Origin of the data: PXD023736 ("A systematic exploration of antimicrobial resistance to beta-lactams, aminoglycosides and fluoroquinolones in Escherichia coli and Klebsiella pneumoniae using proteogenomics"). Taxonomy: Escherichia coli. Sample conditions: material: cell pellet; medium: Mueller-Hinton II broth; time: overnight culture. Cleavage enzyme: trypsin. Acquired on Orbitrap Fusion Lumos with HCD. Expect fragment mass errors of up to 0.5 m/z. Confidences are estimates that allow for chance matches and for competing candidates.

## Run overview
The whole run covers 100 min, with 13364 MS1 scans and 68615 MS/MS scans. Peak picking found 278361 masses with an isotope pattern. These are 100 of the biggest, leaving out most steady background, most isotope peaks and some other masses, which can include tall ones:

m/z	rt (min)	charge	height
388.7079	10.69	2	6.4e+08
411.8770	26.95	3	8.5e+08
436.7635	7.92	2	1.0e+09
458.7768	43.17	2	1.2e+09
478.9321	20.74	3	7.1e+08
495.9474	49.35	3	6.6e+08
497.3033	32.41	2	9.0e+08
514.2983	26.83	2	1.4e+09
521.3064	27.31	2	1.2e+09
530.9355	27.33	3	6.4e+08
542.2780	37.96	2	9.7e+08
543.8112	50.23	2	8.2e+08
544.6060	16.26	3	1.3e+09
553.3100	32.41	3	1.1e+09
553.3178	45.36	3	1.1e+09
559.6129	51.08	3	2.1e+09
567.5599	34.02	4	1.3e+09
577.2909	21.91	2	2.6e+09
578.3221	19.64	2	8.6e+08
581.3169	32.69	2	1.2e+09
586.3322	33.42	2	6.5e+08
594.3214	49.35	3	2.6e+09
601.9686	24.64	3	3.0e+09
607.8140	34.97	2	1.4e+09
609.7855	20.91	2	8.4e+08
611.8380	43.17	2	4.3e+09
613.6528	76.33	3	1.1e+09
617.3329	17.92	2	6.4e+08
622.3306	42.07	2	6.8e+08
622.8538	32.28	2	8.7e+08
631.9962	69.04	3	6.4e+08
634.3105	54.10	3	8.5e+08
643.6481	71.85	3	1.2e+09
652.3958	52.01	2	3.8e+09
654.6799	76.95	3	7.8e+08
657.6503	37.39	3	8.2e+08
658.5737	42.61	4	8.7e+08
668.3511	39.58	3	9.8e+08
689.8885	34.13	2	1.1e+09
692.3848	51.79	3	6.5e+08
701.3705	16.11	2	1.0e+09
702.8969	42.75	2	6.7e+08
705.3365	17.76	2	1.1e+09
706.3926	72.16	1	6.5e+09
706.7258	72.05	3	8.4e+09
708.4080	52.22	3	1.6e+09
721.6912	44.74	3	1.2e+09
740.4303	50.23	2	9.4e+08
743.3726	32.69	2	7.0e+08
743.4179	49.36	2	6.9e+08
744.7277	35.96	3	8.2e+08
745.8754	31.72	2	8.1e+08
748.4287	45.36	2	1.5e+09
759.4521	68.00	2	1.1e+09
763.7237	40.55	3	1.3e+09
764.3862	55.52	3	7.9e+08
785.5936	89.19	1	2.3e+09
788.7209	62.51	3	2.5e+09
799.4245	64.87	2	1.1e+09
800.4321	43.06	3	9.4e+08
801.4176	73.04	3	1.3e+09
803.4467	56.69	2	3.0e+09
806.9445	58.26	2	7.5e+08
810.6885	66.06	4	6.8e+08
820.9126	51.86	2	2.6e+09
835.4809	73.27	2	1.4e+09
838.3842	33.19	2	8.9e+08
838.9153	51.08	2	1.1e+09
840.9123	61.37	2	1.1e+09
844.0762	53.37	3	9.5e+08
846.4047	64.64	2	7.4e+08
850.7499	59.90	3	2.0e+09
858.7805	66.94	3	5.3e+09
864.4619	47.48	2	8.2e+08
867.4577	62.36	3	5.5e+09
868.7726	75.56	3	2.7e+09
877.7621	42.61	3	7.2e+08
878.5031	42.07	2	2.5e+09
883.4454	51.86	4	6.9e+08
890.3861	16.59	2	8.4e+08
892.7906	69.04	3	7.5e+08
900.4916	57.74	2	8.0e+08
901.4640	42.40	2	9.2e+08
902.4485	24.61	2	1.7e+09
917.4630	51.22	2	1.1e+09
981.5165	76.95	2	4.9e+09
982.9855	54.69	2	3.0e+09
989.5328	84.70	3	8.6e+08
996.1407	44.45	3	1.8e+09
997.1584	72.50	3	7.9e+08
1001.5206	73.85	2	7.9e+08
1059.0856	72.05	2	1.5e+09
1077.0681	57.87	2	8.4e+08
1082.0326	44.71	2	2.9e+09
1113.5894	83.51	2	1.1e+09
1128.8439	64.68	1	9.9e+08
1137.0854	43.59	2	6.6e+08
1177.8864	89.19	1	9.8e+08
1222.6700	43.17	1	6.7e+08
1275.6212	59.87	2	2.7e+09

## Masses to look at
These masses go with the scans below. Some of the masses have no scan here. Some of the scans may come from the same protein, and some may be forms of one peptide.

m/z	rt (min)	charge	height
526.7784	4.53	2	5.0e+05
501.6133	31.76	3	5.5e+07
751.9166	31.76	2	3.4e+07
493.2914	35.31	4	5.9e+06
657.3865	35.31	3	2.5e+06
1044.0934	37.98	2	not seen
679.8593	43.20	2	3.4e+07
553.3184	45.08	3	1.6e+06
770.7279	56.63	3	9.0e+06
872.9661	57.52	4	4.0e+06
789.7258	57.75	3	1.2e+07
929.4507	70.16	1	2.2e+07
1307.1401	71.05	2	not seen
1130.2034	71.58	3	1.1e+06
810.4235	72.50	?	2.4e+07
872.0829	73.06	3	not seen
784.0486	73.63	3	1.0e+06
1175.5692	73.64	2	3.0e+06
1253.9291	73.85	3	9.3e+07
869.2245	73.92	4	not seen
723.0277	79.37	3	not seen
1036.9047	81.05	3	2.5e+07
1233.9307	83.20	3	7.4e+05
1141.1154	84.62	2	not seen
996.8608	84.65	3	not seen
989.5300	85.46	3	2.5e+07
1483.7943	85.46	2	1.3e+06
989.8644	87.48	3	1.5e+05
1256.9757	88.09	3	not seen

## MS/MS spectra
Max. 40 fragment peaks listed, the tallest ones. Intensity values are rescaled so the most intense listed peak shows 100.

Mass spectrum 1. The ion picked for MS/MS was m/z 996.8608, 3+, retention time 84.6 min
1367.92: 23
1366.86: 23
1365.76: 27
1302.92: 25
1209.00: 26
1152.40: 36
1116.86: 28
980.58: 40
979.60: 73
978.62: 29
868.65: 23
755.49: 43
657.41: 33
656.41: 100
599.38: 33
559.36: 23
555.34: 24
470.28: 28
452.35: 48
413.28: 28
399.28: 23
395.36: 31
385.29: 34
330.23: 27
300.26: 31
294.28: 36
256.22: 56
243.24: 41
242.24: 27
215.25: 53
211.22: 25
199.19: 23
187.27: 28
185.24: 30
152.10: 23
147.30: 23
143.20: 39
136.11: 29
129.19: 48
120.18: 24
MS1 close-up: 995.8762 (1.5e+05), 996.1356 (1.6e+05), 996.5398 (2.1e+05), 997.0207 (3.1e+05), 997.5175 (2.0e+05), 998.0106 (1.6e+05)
Sequence: AALESTLAAITESLKEGDAVQLVGFGTFK + a sodium ion in place of a proton (+21.982 Da) (site open)
P(correct): 0.90
What each peak is: 656.41 (y(6)); 979.60 (y(9)-NH3); 256.22 (b(3)); 129.19 (y(1)-H2O); 452.35 (y(4)); 755.49 (y(7)); 980.58 (y(9)-NH3 isotope); 143.20 (b(2)); 1152.40 (y(22)^2); 294.28 (y(2)); 385.29 (b(4)); 657.41 (y(6) isotope); 599.38 (y(5)); 300.26 (y(5)^2); 395.36 (y(3)); 978.62 (y(9)-H2O); 1116.86 (y(21)^2); 1209.00 (y(23)^2); 1302.92 (y(25)^2); 120.18 (F immonium); 555.34 (b(6)-H2O); 868.65 (y(8)); 147.30 (y(1))

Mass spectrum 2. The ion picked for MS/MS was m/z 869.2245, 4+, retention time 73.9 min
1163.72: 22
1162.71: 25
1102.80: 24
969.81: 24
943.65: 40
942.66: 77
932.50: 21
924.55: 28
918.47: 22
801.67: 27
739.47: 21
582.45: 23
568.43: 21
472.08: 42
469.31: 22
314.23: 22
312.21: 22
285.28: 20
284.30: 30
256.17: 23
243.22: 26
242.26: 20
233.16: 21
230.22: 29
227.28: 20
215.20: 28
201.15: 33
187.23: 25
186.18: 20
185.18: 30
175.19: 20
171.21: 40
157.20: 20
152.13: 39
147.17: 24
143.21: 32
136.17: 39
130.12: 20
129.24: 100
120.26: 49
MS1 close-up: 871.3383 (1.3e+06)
Sequence: AALESTLAAITESLKEGDAVQLVGFGTFKVNHR selected as M+1
P(correct): 0.55
Not ruled out: AALESTLAAITESLKEGDAVQLVGFGTFKVN(deam)HR (0.15)
What each peak is, taking the likeliest candidate: 120.26 (F immonium); 472.08 (b(5)); 143.21 (b(2)); 801.67 (y(14)^2); 1162.71 (y(10)); 256.17 (b(3)); 1163.72 (y(10) isotope); 312.21 (y(2)); 739.47 (b(8)-H2O or y(20)^3); 175.19 (y(1))

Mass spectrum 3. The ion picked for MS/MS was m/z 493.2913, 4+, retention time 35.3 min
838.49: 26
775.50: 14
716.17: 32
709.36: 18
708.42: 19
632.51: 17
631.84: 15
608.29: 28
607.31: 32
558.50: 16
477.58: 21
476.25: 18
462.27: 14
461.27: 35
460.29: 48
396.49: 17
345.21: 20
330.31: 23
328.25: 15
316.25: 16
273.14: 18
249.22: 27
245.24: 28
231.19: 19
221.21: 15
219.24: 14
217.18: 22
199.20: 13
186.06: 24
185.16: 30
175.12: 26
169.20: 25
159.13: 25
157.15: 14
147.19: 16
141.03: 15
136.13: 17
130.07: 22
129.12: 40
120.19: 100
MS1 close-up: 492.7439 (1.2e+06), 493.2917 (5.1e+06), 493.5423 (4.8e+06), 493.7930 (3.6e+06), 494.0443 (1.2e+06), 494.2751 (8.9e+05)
Sequence: IAAANVPAFVSGKALKDAVK
P(correct): 0.90
What each peak is: 120.19 (F immonium); 129.12 (y(1)-H2O); 716.17 (y(14)^2); 185.16 (b(2)); 838.49 (b(9)-NH3); 159.13 (y(3)^2); 708.42 (b(8)); 558.50 (y(11)^2); 147.19 (y(1)); 631.84 (y(12)^2); 157.15 (a(2))

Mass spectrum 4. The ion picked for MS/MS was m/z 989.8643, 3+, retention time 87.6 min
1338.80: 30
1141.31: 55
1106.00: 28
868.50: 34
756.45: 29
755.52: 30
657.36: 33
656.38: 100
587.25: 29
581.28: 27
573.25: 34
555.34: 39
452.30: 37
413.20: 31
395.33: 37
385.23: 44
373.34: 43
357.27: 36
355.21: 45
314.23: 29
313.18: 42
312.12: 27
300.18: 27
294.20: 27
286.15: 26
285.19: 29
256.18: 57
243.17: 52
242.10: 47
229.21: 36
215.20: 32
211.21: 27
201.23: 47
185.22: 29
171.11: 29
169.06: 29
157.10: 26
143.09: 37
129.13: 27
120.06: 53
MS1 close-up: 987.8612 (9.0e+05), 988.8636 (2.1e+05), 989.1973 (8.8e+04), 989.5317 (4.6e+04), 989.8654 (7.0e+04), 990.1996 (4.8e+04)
Sequence: AALESTLAAITESLKEGDAVQLVGFGTFK selected as M+1
P(correct): 0.90
What each peak is: 656.38 (y(6)); 256.18 (b(3)); 1141.31 (y(22)^2); 120.06 (F immonium); 385.23 (b(4)); 555.34 (b(6)-H2O); 143.09 (b(2)); 395.33 (y(3)); 452.30 (y(4)); 357.27 (a(4)); 573.25 (b(6)); 868.50 (y(8)); 657.36 (y(6) isotope); 755.52 (y(7)); 1338.80 (y(13)); 1106.00 (y(21)^2); 129.13 (y(1)-H2O); 294.20 (y(2)); 581.28 (y(5)-H2O); 300.18 (y(5)^2)

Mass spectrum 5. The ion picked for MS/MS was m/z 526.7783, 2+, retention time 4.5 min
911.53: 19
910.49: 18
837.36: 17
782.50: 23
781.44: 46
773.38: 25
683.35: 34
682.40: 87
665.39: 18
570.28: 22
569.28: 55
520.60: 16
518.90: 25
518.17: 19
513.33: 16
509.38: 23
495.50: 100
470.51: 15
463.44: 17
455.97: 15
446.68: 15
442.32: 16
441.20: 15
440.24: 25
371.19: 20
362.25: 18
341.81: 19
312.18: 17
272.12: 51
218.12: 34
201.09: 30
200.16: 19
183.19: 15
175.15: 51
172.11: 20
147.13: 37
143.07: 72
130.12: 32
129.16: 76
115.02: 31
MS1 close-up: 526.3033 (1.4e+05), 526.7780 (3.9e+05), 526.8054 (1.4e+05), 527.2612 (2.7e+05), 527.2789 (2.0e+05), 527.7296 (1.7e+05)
Sequence: AAEVIEQHR
P(correct): 0.99
What each peak is: 682.40 (y(5)); 143.07 (b(2)); 569.28 (y(4)); 272.12 (b(3)); 175.15 (y(1)); 781.44 (y(6)); 683.35 (y(5) isotope); 115.02 (a(2)); 440.24 (y(3)); 782.50 (y(6) isotope); 570.28 (y(4) isotope); 371.19 (b(4)); 341.81 (y(5)^2); 910.49 (y(7)); 665.39 (y(5)-NH3); 312.18 (y(2)); 455.97 (y(7)^2)

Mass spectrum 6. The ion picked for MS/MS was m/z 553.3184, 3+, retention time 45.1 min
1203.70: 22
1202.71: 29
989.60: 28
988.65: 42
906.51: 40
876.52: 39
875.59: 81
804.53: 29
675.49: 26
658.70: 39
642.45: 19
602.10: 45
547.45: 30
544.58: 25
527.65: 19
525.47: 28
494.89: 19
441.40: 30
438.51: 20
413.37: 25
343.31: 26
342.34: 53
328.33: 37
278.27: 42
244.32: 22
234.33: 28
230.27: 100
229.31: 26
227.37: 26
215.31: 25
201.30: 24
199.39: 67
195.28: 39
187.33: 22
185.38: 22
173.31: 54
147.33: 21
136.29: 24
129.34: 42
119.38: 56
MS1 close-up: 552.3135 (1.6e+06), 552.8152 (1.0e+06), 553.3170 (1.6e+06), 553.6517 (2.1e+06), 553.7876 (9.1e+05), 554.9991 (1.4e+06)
Sequence: TQLIDVIAEKAELSK
P(correct): 0.99
What each peak is: 230.27 (b(2)); 875.59 (y(8)); 602.10 (y(11)^2); 988.65 (y(9)); 658.70 (y(12)^2); 876.52 (y(8) isotope); 804.53 (y(7)); 1202.71 (y(11)); 989.60 (y(9) isotope); 234.33 (y(2)); 675.49 (y(6)); 544.58 (y(10)^2); 1203.70 (y(11) isotope); 147.33 (y(1)); 438.51 (y(8)^2); 494.89 (y(9)^2); 642.45 (a(6))

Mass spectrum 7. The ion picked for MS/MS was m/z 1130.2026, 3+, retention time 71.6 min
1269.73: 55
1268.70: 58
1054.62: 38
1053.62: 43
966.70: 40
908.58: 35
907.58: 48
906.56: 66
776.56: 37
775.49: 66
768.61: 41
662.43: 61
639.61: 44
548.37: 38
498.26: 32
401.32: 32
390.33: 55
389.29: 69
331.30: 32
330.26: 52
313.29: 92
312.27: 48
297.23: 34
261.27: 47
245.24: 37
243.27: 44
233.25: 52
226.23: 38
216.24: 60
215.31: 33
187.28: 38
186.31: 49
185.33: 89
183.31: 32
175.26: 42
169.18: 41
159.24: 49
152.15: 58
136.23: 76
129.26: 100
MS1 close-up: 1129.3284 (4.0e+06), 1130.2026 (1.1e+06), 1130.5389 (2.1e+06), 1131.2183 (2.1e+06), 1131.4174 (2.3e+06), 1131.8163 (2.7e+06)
Sequence: LTDDDKSMIEEAAAISNQSVSQFMLNSASQR selected as M+2
P(correct): 0.85
What each peak is: 775.49 (y(7) or b(7)); 906.56 (y(8)); 662.43 (y(6)); 152.15 (y(2)^2); 1268.70 (y(11)); 390.33 (y(3)); 1269.73 (y(11) isotope); 330.26 (b(3)); 312.27 (b(3)-H2O); 907.58 (y(8) isotope); 639.61 (b(11)^2); 1053.62 (y(9)); 175.26 (y(1)); 548.37 (y(5)); 215.31 (b(2))

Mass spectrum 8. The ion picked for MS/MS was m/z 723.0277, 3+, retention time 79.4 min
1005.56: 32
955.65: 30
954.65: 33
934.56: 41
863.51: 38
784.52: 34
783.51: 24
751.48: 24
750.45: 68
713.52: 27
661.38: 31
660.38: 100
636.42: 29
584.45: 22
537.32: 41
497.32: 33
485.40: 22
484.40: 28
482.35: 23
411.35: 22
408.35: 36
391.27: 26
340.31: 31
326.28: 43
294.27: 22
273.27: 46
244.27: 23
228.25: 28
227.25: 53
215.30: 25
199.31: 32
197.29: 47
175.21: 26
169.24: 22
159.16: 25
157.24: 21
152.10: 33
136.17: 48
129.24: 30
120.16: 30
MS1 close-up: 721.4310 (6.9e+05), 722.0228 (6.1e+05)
Sequence: (pyro)-QITGNYYPELAALNVENFK
P(correct): 0.99
What each peak is: 660.38 (b(6)); 750.45 (y(6)); 136.17 (Y immonium); 197.29 (a(2)); 326.28 (b(3)); 934.56 (y(8)); 537.32 (y(4)); 863.51 (y(7)); 408.35 (y(3)); 497.32 (b(5)); 1005.56 (y(9)); 661.38 (b(6) isotope); 129.24 (y(1)-H2O); 120.16 (F immonium); 636.42 (y(5)); 391.27 (y(3)-NH3); 751.48 (y(6) isotope); 294.27 (y(2))

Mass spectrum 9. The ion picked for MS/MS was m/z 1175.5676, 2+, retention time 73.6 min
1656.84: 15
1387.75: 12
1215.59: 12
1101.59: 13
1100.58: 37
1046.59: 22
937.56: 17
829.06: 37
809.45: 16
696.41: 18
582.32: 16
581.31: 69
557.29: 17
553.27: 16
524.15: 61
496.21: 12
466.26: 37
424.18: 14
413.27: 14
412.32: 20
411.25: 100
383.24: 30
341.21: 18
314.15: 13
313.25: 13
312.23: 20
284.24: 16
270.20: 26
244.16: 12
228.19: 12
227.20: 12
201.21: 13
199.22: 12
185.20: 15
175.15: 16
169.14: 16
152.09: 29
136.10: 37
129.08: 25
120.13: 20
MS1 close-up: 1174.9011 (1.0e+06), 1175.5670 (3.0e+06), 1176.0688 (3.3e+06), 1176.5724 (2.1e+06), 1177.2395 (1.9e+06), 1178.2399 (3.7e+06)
Sequence: (pyro)-QWILGLPGDATDYKLDDQYR
P(correct): 0.99
What each peak is: 411.25 (b(3)); 581.31 (y(4) or b(5)); 524.15 (b(4)); 466.26 (y(3)); 829.06 (y(14)^2); 136.10 (Y immonium); 1100.58 (y(8)); 383.24 (a(3)); 270.20 (a(2)); 412.32 (b(3) isotope); 696.41 (y(5)); 937.56 (y(7)); 553.27 (a(5)); 809.45 (y(6)); 175.15 (y(1)); 1656.84 (y(14)); 1101.59 (y(8) isotope); 1387.75 (y(11)); 1215.59 (y(9))

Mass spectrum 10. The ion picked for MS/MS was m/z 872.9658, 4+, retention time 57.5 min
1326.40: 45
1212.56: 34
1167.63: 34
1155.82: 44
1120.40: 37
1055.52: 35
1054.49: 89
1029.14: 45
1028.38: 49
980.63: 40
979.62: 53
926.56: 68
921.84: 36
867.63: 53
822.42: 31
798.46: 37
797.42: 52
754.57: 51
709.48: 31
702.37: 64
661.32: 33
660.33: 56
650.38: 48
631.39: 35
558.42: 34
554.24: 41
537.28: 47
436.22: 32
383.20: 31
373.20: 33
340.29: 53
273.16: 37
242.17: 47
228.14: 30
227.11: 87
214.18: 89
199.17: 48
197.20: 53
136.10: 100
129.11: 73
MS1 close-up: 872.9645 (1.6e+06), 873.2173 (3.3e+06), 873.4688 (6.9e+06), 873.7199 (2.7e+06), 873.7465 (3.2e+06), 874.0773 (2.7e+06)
Sequence: QITGNYYPELAALNVENFKTDKPQPVNALLK
P(correct): 0.90
What each peak is: 136.10 (Y immonium); 214.18 (a(2)); 129.11 (y(1)-H2O); 979.62 (y(9)); 754.57 (y(7)); 1028.38 (y(18)^2); 242.17 (b(2)); 1155.82 (y(21)^2); 980.63 (y(9) isotope); 1120.40 (y(20)^2); 921.84 (y(16)^2); 558.42 (y(5)); 1212.56 (y(22)^2); 373.20 (y(3)); 822.42 (b(7)-H2O)

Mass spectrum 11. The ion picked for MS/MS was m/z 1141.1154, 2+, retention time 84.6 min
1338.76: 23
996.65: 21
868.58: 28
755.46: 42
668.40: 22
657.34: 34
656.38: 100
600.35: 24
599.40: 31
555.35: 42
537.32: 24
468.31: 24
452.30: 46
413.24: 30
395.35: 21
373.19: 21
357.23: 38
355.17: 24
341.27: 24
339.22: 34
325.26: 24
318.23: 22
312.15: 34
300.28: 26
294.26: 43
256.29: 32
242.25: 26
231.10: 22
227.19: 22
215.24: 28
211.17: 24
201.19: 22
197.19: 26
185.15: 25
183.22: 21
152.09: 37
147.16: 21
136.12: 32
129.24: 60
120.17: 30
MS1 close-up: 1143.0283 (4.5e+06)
Compared with scan 1, the neutral mass is about 707.34 Da lighter. Shared peaks include that scan's y(1), y(2), y(3), y(4), y(5), y(6), y(7) and y(8).
Sequence: AAITESLKEGDAVQLVGFGTFK
P(correct): 0.99
What each peak is: 656.38 (y(6)); 129.24 (y(1)-H2O); 452.30 (y(4)); 294.26 (y(2)); 755.46 (y(7)); 555.35 (b(6)-H2O); 357.23 (b(4)); 339.22 (b(4)-H2O); 657.34 (y(6) isotope); 256.29 (b(3)); 599.40 (y(5)); 120.17 (F immonium); 868.58 (y(8)); 468.31 (b(5)-H2O); 1338.76 (y(13)); 668.40 (b(7)-H2O); 147.16 (y(1)); 996.65 (y(9)); 395.35 (y(3))

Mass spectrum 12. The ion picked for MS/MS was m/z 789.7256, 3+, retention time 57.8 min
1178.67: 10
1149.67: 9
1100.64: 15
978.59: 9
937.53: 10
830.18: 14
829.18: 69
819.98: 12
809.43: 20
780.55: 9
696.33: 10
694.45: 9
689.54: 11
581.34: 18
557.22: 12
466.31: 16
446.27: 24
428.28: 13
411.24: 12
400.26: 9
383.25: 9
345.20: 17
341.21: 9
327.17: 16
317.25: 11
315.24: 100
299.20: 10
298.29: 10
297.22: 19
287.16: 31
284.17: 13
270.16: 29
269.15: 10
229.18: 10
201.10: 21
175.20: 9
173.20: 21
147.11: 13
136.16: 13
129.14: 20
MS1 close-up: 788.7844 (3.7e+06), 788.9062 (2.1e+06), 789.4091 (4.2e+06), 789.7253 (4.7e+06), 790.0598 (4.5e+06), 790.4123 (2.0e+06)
Relative to scan 9, the neutral mass is about 17.03 Da heavier. Recurring here: scan 9's y(1), y(3), y(5), y(6), y(7), y(8) and y(14)^2. Shifted by that mass: that scan's b(3) to 428.28.
Sequence: QWILGLPGDATDYKLDDQYR
P(correct): 0.99
What each peak is: 315.24 (b(2)); 829.18 (y(14)^2); 287.16 (a(2)); 809.43 (y(6)); 297.22 (b(2)-H2O); 581.34 (y(4)); 466.31 (y(3)); 1100.64 (y(8)); 428.28 (b(3)); 136.16 (Y immonium); 411.24 (b(3)-NH3); 819.98 (y(14)-H2O^2); 696.33 (y(5)); 937.53 (y(7)); 694.45 (y(11)^2 or b(6)-NH3); 400.26 (a(3)); 175.20 (y(1))

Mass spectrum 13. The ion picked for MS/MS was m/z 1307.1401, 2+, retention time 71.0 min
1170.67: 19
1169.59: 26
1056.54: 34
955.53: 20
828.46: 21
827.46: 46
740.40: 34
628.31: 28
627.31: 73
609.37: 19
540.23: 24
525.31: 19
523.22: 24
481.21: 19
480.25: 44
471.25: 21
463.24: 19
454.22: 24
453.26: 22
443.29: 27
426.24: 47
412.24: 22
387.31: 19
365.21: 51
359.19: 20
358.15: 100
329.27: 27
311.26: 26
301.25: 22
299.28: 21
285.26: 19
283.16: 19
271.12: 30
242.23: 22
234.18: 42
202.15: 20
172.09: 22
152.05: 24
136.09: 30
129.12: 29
Sequence: DANGINSNATSASLQLTQSIFDMSK
P(correct): 0.90
What each peak is: 358.15 (b(4)); 627.31 (y(5)); 365.21 (y(3)); 827.46 (y(7)); 480.25 (y(4)); 234.18 (y(2)); 740.40 (y(6)); 1056.54 (y(9)); 129.12 (y(1)-H2O); 628.31 (y(5) isotope); 443.29 (a(5)); 1169.59 (y(10)); 454.22 (b(5)-NH3); 301.25 (b(3)); 453.26 (b(5)-H2O); 471.25 (b(5)); 955.53 (y(8)); 359.19 (b(4) isotope); 609.37 (y(5)-H2O); 463.24 (y(4)-NH3); 481.21 (y(4) isotope); 1170.67 (y(10) isotope); 283.16 (b(3)-H2O)

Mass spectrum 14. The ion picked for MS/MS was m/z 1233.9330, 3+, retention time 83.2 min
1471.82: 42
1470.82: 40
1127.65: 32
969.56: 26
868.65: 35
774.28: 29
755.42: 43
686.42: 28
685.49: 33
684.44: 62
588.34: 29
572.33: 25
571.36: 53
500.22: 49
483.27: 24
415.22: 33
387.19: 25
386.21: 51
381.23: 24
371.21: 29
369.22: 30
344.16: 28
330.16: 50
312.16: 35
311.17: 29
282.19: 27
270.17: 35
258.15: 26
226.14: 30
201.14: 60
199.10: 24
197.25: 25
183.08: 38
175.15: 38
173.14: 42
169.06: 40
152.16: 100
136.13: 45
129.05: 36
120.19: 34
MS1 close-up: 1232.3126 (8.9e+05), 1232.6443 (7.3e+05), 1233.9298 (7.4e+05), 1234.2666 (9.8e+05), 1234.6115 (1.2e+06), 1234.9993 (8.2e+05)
Sequence: GLC(cam)SAPLC(cam)AEILAAQMSDEPIPMDASTLAALNPNR selected as M+2
P(correct): 0.90
What each peak is: 684.44 (y(6)); 386.21 (y(3)); 500.22 (y(4)); 755.42 (y(7)); 1470.82 (y(14)); 175.15 (y(1)); 868.65 (y(8)); 685.49 (y(6) isotope); 1127.65 (y(11)); 969.56 (y(9)); 483.27 (y(4)-NH3)

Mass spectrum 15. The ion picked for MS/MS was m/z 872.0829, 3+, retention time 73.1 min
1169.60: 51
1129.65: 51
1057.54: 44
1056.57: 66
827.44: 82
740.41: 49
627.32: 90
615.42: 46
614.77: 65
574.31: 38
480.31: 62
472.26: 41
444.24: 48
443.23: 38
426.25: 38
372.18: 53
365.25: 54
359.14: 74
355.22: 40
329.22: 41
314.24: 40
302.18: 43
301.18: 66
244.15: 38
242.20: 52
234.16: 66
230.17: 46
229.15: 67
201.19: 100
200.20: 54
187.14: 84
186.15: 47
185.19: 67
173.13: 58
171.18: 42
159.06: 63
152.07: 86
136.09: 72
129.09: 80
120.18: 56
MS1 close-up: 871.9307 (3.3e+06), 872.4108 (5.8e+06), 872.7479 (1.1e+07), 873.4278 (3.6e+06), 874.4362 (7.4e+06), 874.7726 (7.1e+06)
Relative to scan 13, the neutral mass is about 0.96 Da heavier. The peaks in common include that scan's y(2), y(3), y(4), y(5), y(6), y(7), y(9) and y(10).
Sequence: DAN(deam)GINSNATSASLQLTQSIFDMSK
P(correct): 0.98
What each peak is: 627.32 (y(5)); 187.14 (b(2)); 827.44 (y(7)); 359.14 (b(4)); 1056.57 (y(9)); 234.16 (y(2)); 159.06 (a(2)); 480.31 (y(4)); 120.18 (F immonium); 365.25 (y(3)); 1169.60 (y(10)); 740.41 (y(6)); 1057.54 (y(9) isotope); 472.26 (b(5))

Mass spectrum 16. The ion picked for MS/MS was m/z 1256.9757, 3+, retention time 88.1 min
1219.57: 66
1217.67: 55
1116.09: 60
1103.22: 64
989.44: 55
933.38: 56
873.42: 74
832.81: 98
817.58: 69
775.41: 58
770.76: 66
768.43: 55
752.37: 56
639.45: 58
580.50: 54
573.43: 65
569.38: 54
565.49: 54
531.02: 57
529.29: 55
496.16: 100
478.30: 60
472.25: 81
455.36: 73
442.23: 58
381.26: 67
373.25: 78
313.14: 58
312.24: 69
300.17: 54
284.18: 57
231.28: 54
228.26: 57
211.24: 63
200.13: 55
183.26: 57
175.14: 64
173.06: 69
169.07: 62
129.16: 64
Sequence: NPDMWTQNLFNAMARLARPGGTLATFTSAGFVRR selected as M+1
P(correct): 0.55
What each peak is: 873.42 (b(7)); 175.14 (y(1)); 1103.22 (y(21)^2); 933.38 (y(18)^2); 989.44 (y(19)^2)

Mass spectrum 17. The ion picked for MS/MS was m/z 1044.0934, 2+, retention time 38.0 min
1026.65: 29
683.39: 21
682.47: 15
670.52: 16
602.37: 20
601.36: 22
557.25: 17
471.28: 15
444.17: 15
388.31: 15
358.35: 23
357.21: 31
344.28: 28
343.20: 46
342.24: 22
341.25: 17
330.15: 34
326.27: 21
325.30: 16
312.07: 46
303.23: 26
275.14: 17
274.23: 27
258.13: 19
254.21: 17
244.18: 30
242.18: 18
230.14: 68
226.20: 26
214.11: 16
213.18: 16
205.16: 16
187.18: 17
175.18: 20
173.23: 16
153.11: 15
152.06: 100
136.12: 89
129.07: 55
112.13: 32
Sequence: TQLIDVIAEKAELSKTQAK selected as M+1
P(correct): 0.60
What each peak is: 230.14 (b(2)); 129.07 (y(1)-H2O); 343.20 (b(3)); 326.27 (b(3)-NH3); 557.25 (y(5)-H2O); 325.30 (b(3)-H2O); 670.52 (b(6)); 213.18 (b(2)-NH3)

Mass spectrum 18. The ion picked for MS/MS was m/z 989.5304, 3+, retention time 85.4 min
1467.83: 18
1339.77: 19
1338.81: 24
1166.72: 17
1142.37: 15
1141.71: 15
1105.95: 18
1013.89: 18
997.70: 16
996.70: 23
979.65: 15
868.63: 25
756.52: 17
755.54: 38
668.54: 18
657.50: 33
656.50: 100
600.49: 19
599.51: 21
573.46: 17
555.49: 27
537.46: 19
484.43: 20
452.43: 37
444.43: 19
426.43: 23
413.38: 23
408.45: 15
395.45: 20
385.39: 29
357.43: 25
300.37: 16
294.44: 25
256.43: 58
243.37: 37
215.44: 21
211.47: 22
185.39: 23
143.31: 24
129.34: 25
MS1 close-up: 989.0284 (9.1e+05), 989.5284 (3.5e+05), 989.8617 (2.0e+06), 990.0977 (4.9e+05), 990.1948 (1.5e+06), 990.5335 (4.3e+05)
Against scan 1, the neutral mass is about 21.99 Da lighter. The peaks in common include scan 1's y(2), y(3), y(4), y(5), y(5)^2, y(6), y(7) and y(8). Moved by the same mass, divided by the ion's charge: that scan's y(21)^2 to 1105.95.
Sequence: AALESTLAAITESLKEGDAVQLVGFGTFK
P(correct): 0.99
What each peak is: 656.50 (y(6)); 256.43 (b(3)); 755.54 (y(7)); 452.43 (y(4)); 657.50 (y(6) isotope); 385.39 (b(4)); 555.49 (b(6)-H2O); 357.43 (a(4)); 868.63 (y(8)); 294.44 (y(2)); 1338.81 (y(13)); 143.31 (b(2)); 996.70 (y(9)); 599.51 (y(5)); 395.45 (y(3)); 1339.77 (y(13) isotope); 444.43 (a(5)); 1013.89 (y(19)^2); 1105.95 (y(21)^2); 1467.83 (y(14)); 668.54 (b(7)-H2O); 1166.72 (y(11)); 573.46 (b(6)); 756.52 (y(7) isotope); 997.70 (y(9) isotope); 300.37 (y(5)^2); 979.65 (y(9)-NH3)

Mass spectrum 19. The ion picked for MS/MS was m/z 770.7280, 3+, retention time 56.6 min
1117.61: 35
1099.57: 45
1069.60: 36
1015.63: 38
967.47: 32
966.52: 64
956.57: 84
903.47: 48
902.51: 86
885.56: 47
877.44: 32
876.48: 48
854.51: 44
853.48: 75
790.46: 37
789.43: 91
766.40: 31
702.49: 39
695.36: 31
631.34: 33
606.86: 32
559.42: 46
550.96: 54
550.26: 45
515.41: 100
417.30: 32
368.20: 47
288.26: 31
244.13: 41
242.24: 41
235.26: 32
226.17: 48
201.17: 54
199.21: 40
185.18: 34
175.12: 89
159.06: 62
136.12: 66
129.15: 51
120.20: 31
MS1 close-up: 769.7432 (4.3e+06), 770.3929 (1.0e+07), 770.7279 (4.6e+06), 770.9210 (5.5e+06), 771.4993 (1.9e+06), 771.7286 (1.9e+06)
Sequence: unknown

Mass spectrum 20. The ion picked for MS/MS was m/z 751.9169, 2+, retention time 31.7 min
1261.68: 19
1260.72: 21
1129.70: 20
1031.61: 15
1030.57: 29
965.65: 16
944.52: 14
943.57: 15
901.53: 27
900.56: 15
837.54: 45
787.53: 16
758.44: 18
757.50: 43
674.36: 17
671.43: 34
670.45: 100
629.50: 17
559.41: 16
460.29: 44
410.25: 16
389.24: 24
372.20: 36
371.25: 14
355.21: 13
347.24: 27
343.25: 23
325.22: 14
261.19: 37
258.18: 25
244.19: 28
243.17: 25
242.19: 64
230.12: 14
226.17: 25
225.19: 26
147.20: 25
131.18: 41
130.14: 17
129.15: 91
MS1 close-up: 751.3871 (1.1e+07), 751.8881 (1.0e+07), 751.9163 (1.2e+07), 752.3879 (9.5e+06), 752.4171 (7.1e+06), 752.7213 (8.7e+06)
Sequence: MNKTQLIDVIAEK
P(correct): 0.99
What each peak is: 129.15 (y(1)-H2O); 460.29 (y(4)); 347.24 (y(3)); 147.20 (y(1)); 258.18 (y(2)-H2O); 1129.70 (y(10)); 629.50 (y(11)^2); 674.36 (y(6)); 559.41 (y(5)); 787.53 (y(7)); 900.56 (y(8))

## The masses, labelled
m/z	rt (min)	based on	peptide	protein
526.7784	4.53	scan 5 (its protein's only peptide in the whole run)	AAEVIEQHR	Toxin-antitoxin system antitoxin component (Q8X6S4) (rests on one peptide)
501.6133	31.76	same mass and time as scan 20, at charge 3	MNKTQLIDVIAEK	hupA
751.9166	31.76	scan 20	MNKTQLIDVIAEK	hupA
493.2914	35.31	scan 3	IAAANVPAFVSGKALKDAVK	hupA
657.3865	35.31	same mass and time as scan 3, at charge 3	IAAANVPAFVSGKALKDAVK	hupA
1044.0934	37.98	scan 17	TQLIDVIAEKAELSKTQAK selected as M+1 (uncertain)	hupA, if the peptide is right
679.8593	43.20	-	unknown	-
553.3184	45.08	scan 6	TQLIDVIAEKAELSK	hupA
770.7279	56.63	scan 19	unknown	-
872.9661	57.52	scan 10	QITGNYYPELAALNVENFKTDKPQPVNALLK	tolC
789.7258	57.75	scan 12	QWILGLPGDATDYKLDDQYR	lolB
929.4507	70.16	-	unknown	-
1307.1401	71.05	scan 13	DANGINSNATSASLQLTQSIFDMSK	tolC
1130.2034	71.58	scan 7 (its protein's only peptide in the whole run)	LTDDDKSMIEEAAAISNQSVSQFMLNSASQR selected as M+2	Toxin-antitoxin system antitoxin component (Q8X6S4) (rests on one peptide)
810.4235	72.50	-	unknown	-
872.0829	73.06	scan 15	DAN(deam)GINSNATSASLQLTQSIFDMSK	tolC
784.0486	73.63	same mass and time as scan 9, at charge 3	(pyro)-QWILGLPGDATDYKLDDQYR	lolB
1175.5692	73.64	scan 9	(pyro)-QWILGLPGDATDYKLDDQYR	lolB
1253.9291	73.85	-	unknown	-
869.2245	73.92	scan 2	AALESTLAAITESLKEGDAVQLVGFGTFKVNHR selected as M+1 (uncertain)	hupA, if the peptide is right
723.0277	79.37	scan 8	(pyro)-QITGNYYPELAALNVENFK	tolC
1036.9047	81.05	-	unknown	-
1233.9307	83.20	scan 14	GLC(cam)SAPLC(cam)AEILAAQMSDEPIPMDASTLAALNPNR selected as M+2	mnmC
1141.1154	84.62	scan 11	AAITESLKEGDAVQLVGFGTFK	hupA
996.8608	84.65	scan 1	AALESTLAAITESLKEGDAVQLVGFGTFK plus a sodium ion in place of a proton (+21.982 Da), site not determined	hupA
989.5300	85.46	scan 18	AALESTLAAITESLKEGDAVQLVGFGTFK	hupA
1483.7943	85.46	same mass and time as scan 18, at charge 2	AALESTLAAITESLKEGDAVQLVGFGTFK	hupA
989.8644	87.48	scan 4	AALESTLAAITESLKEGDAVQLVGFGTFK selected as M+1	hupA
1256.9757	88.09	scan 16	NPDMWTQNLFNAMARLARPGGTLATFTSAGFVRR selected as M+1 (uncertain)	mnmC, if the peptide is right

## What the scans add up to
- Scans 1, 3, 4, 6, 11, 18 and 20: 5 peptides of DNA-binding protein HU-alpha (hupA, P0ACF2). These scans cover residues 1-18, 23-51 and 71-90 of its 90 residues. Scans 2 and 17 may belong here too.
- Scans 5 and 7: 2 peptides of Toxin-antitoxin system antitoxin component (ECs_4308, Q8X6S4). These scans cover residues 13-52 of its 88 residues.
- Scans 8, 10, 13 and 15: 3 peptides of Outer membrane protein TolC (tolC, P02930). These scans cover residues 78-102 and 206-236 of its 493 residues.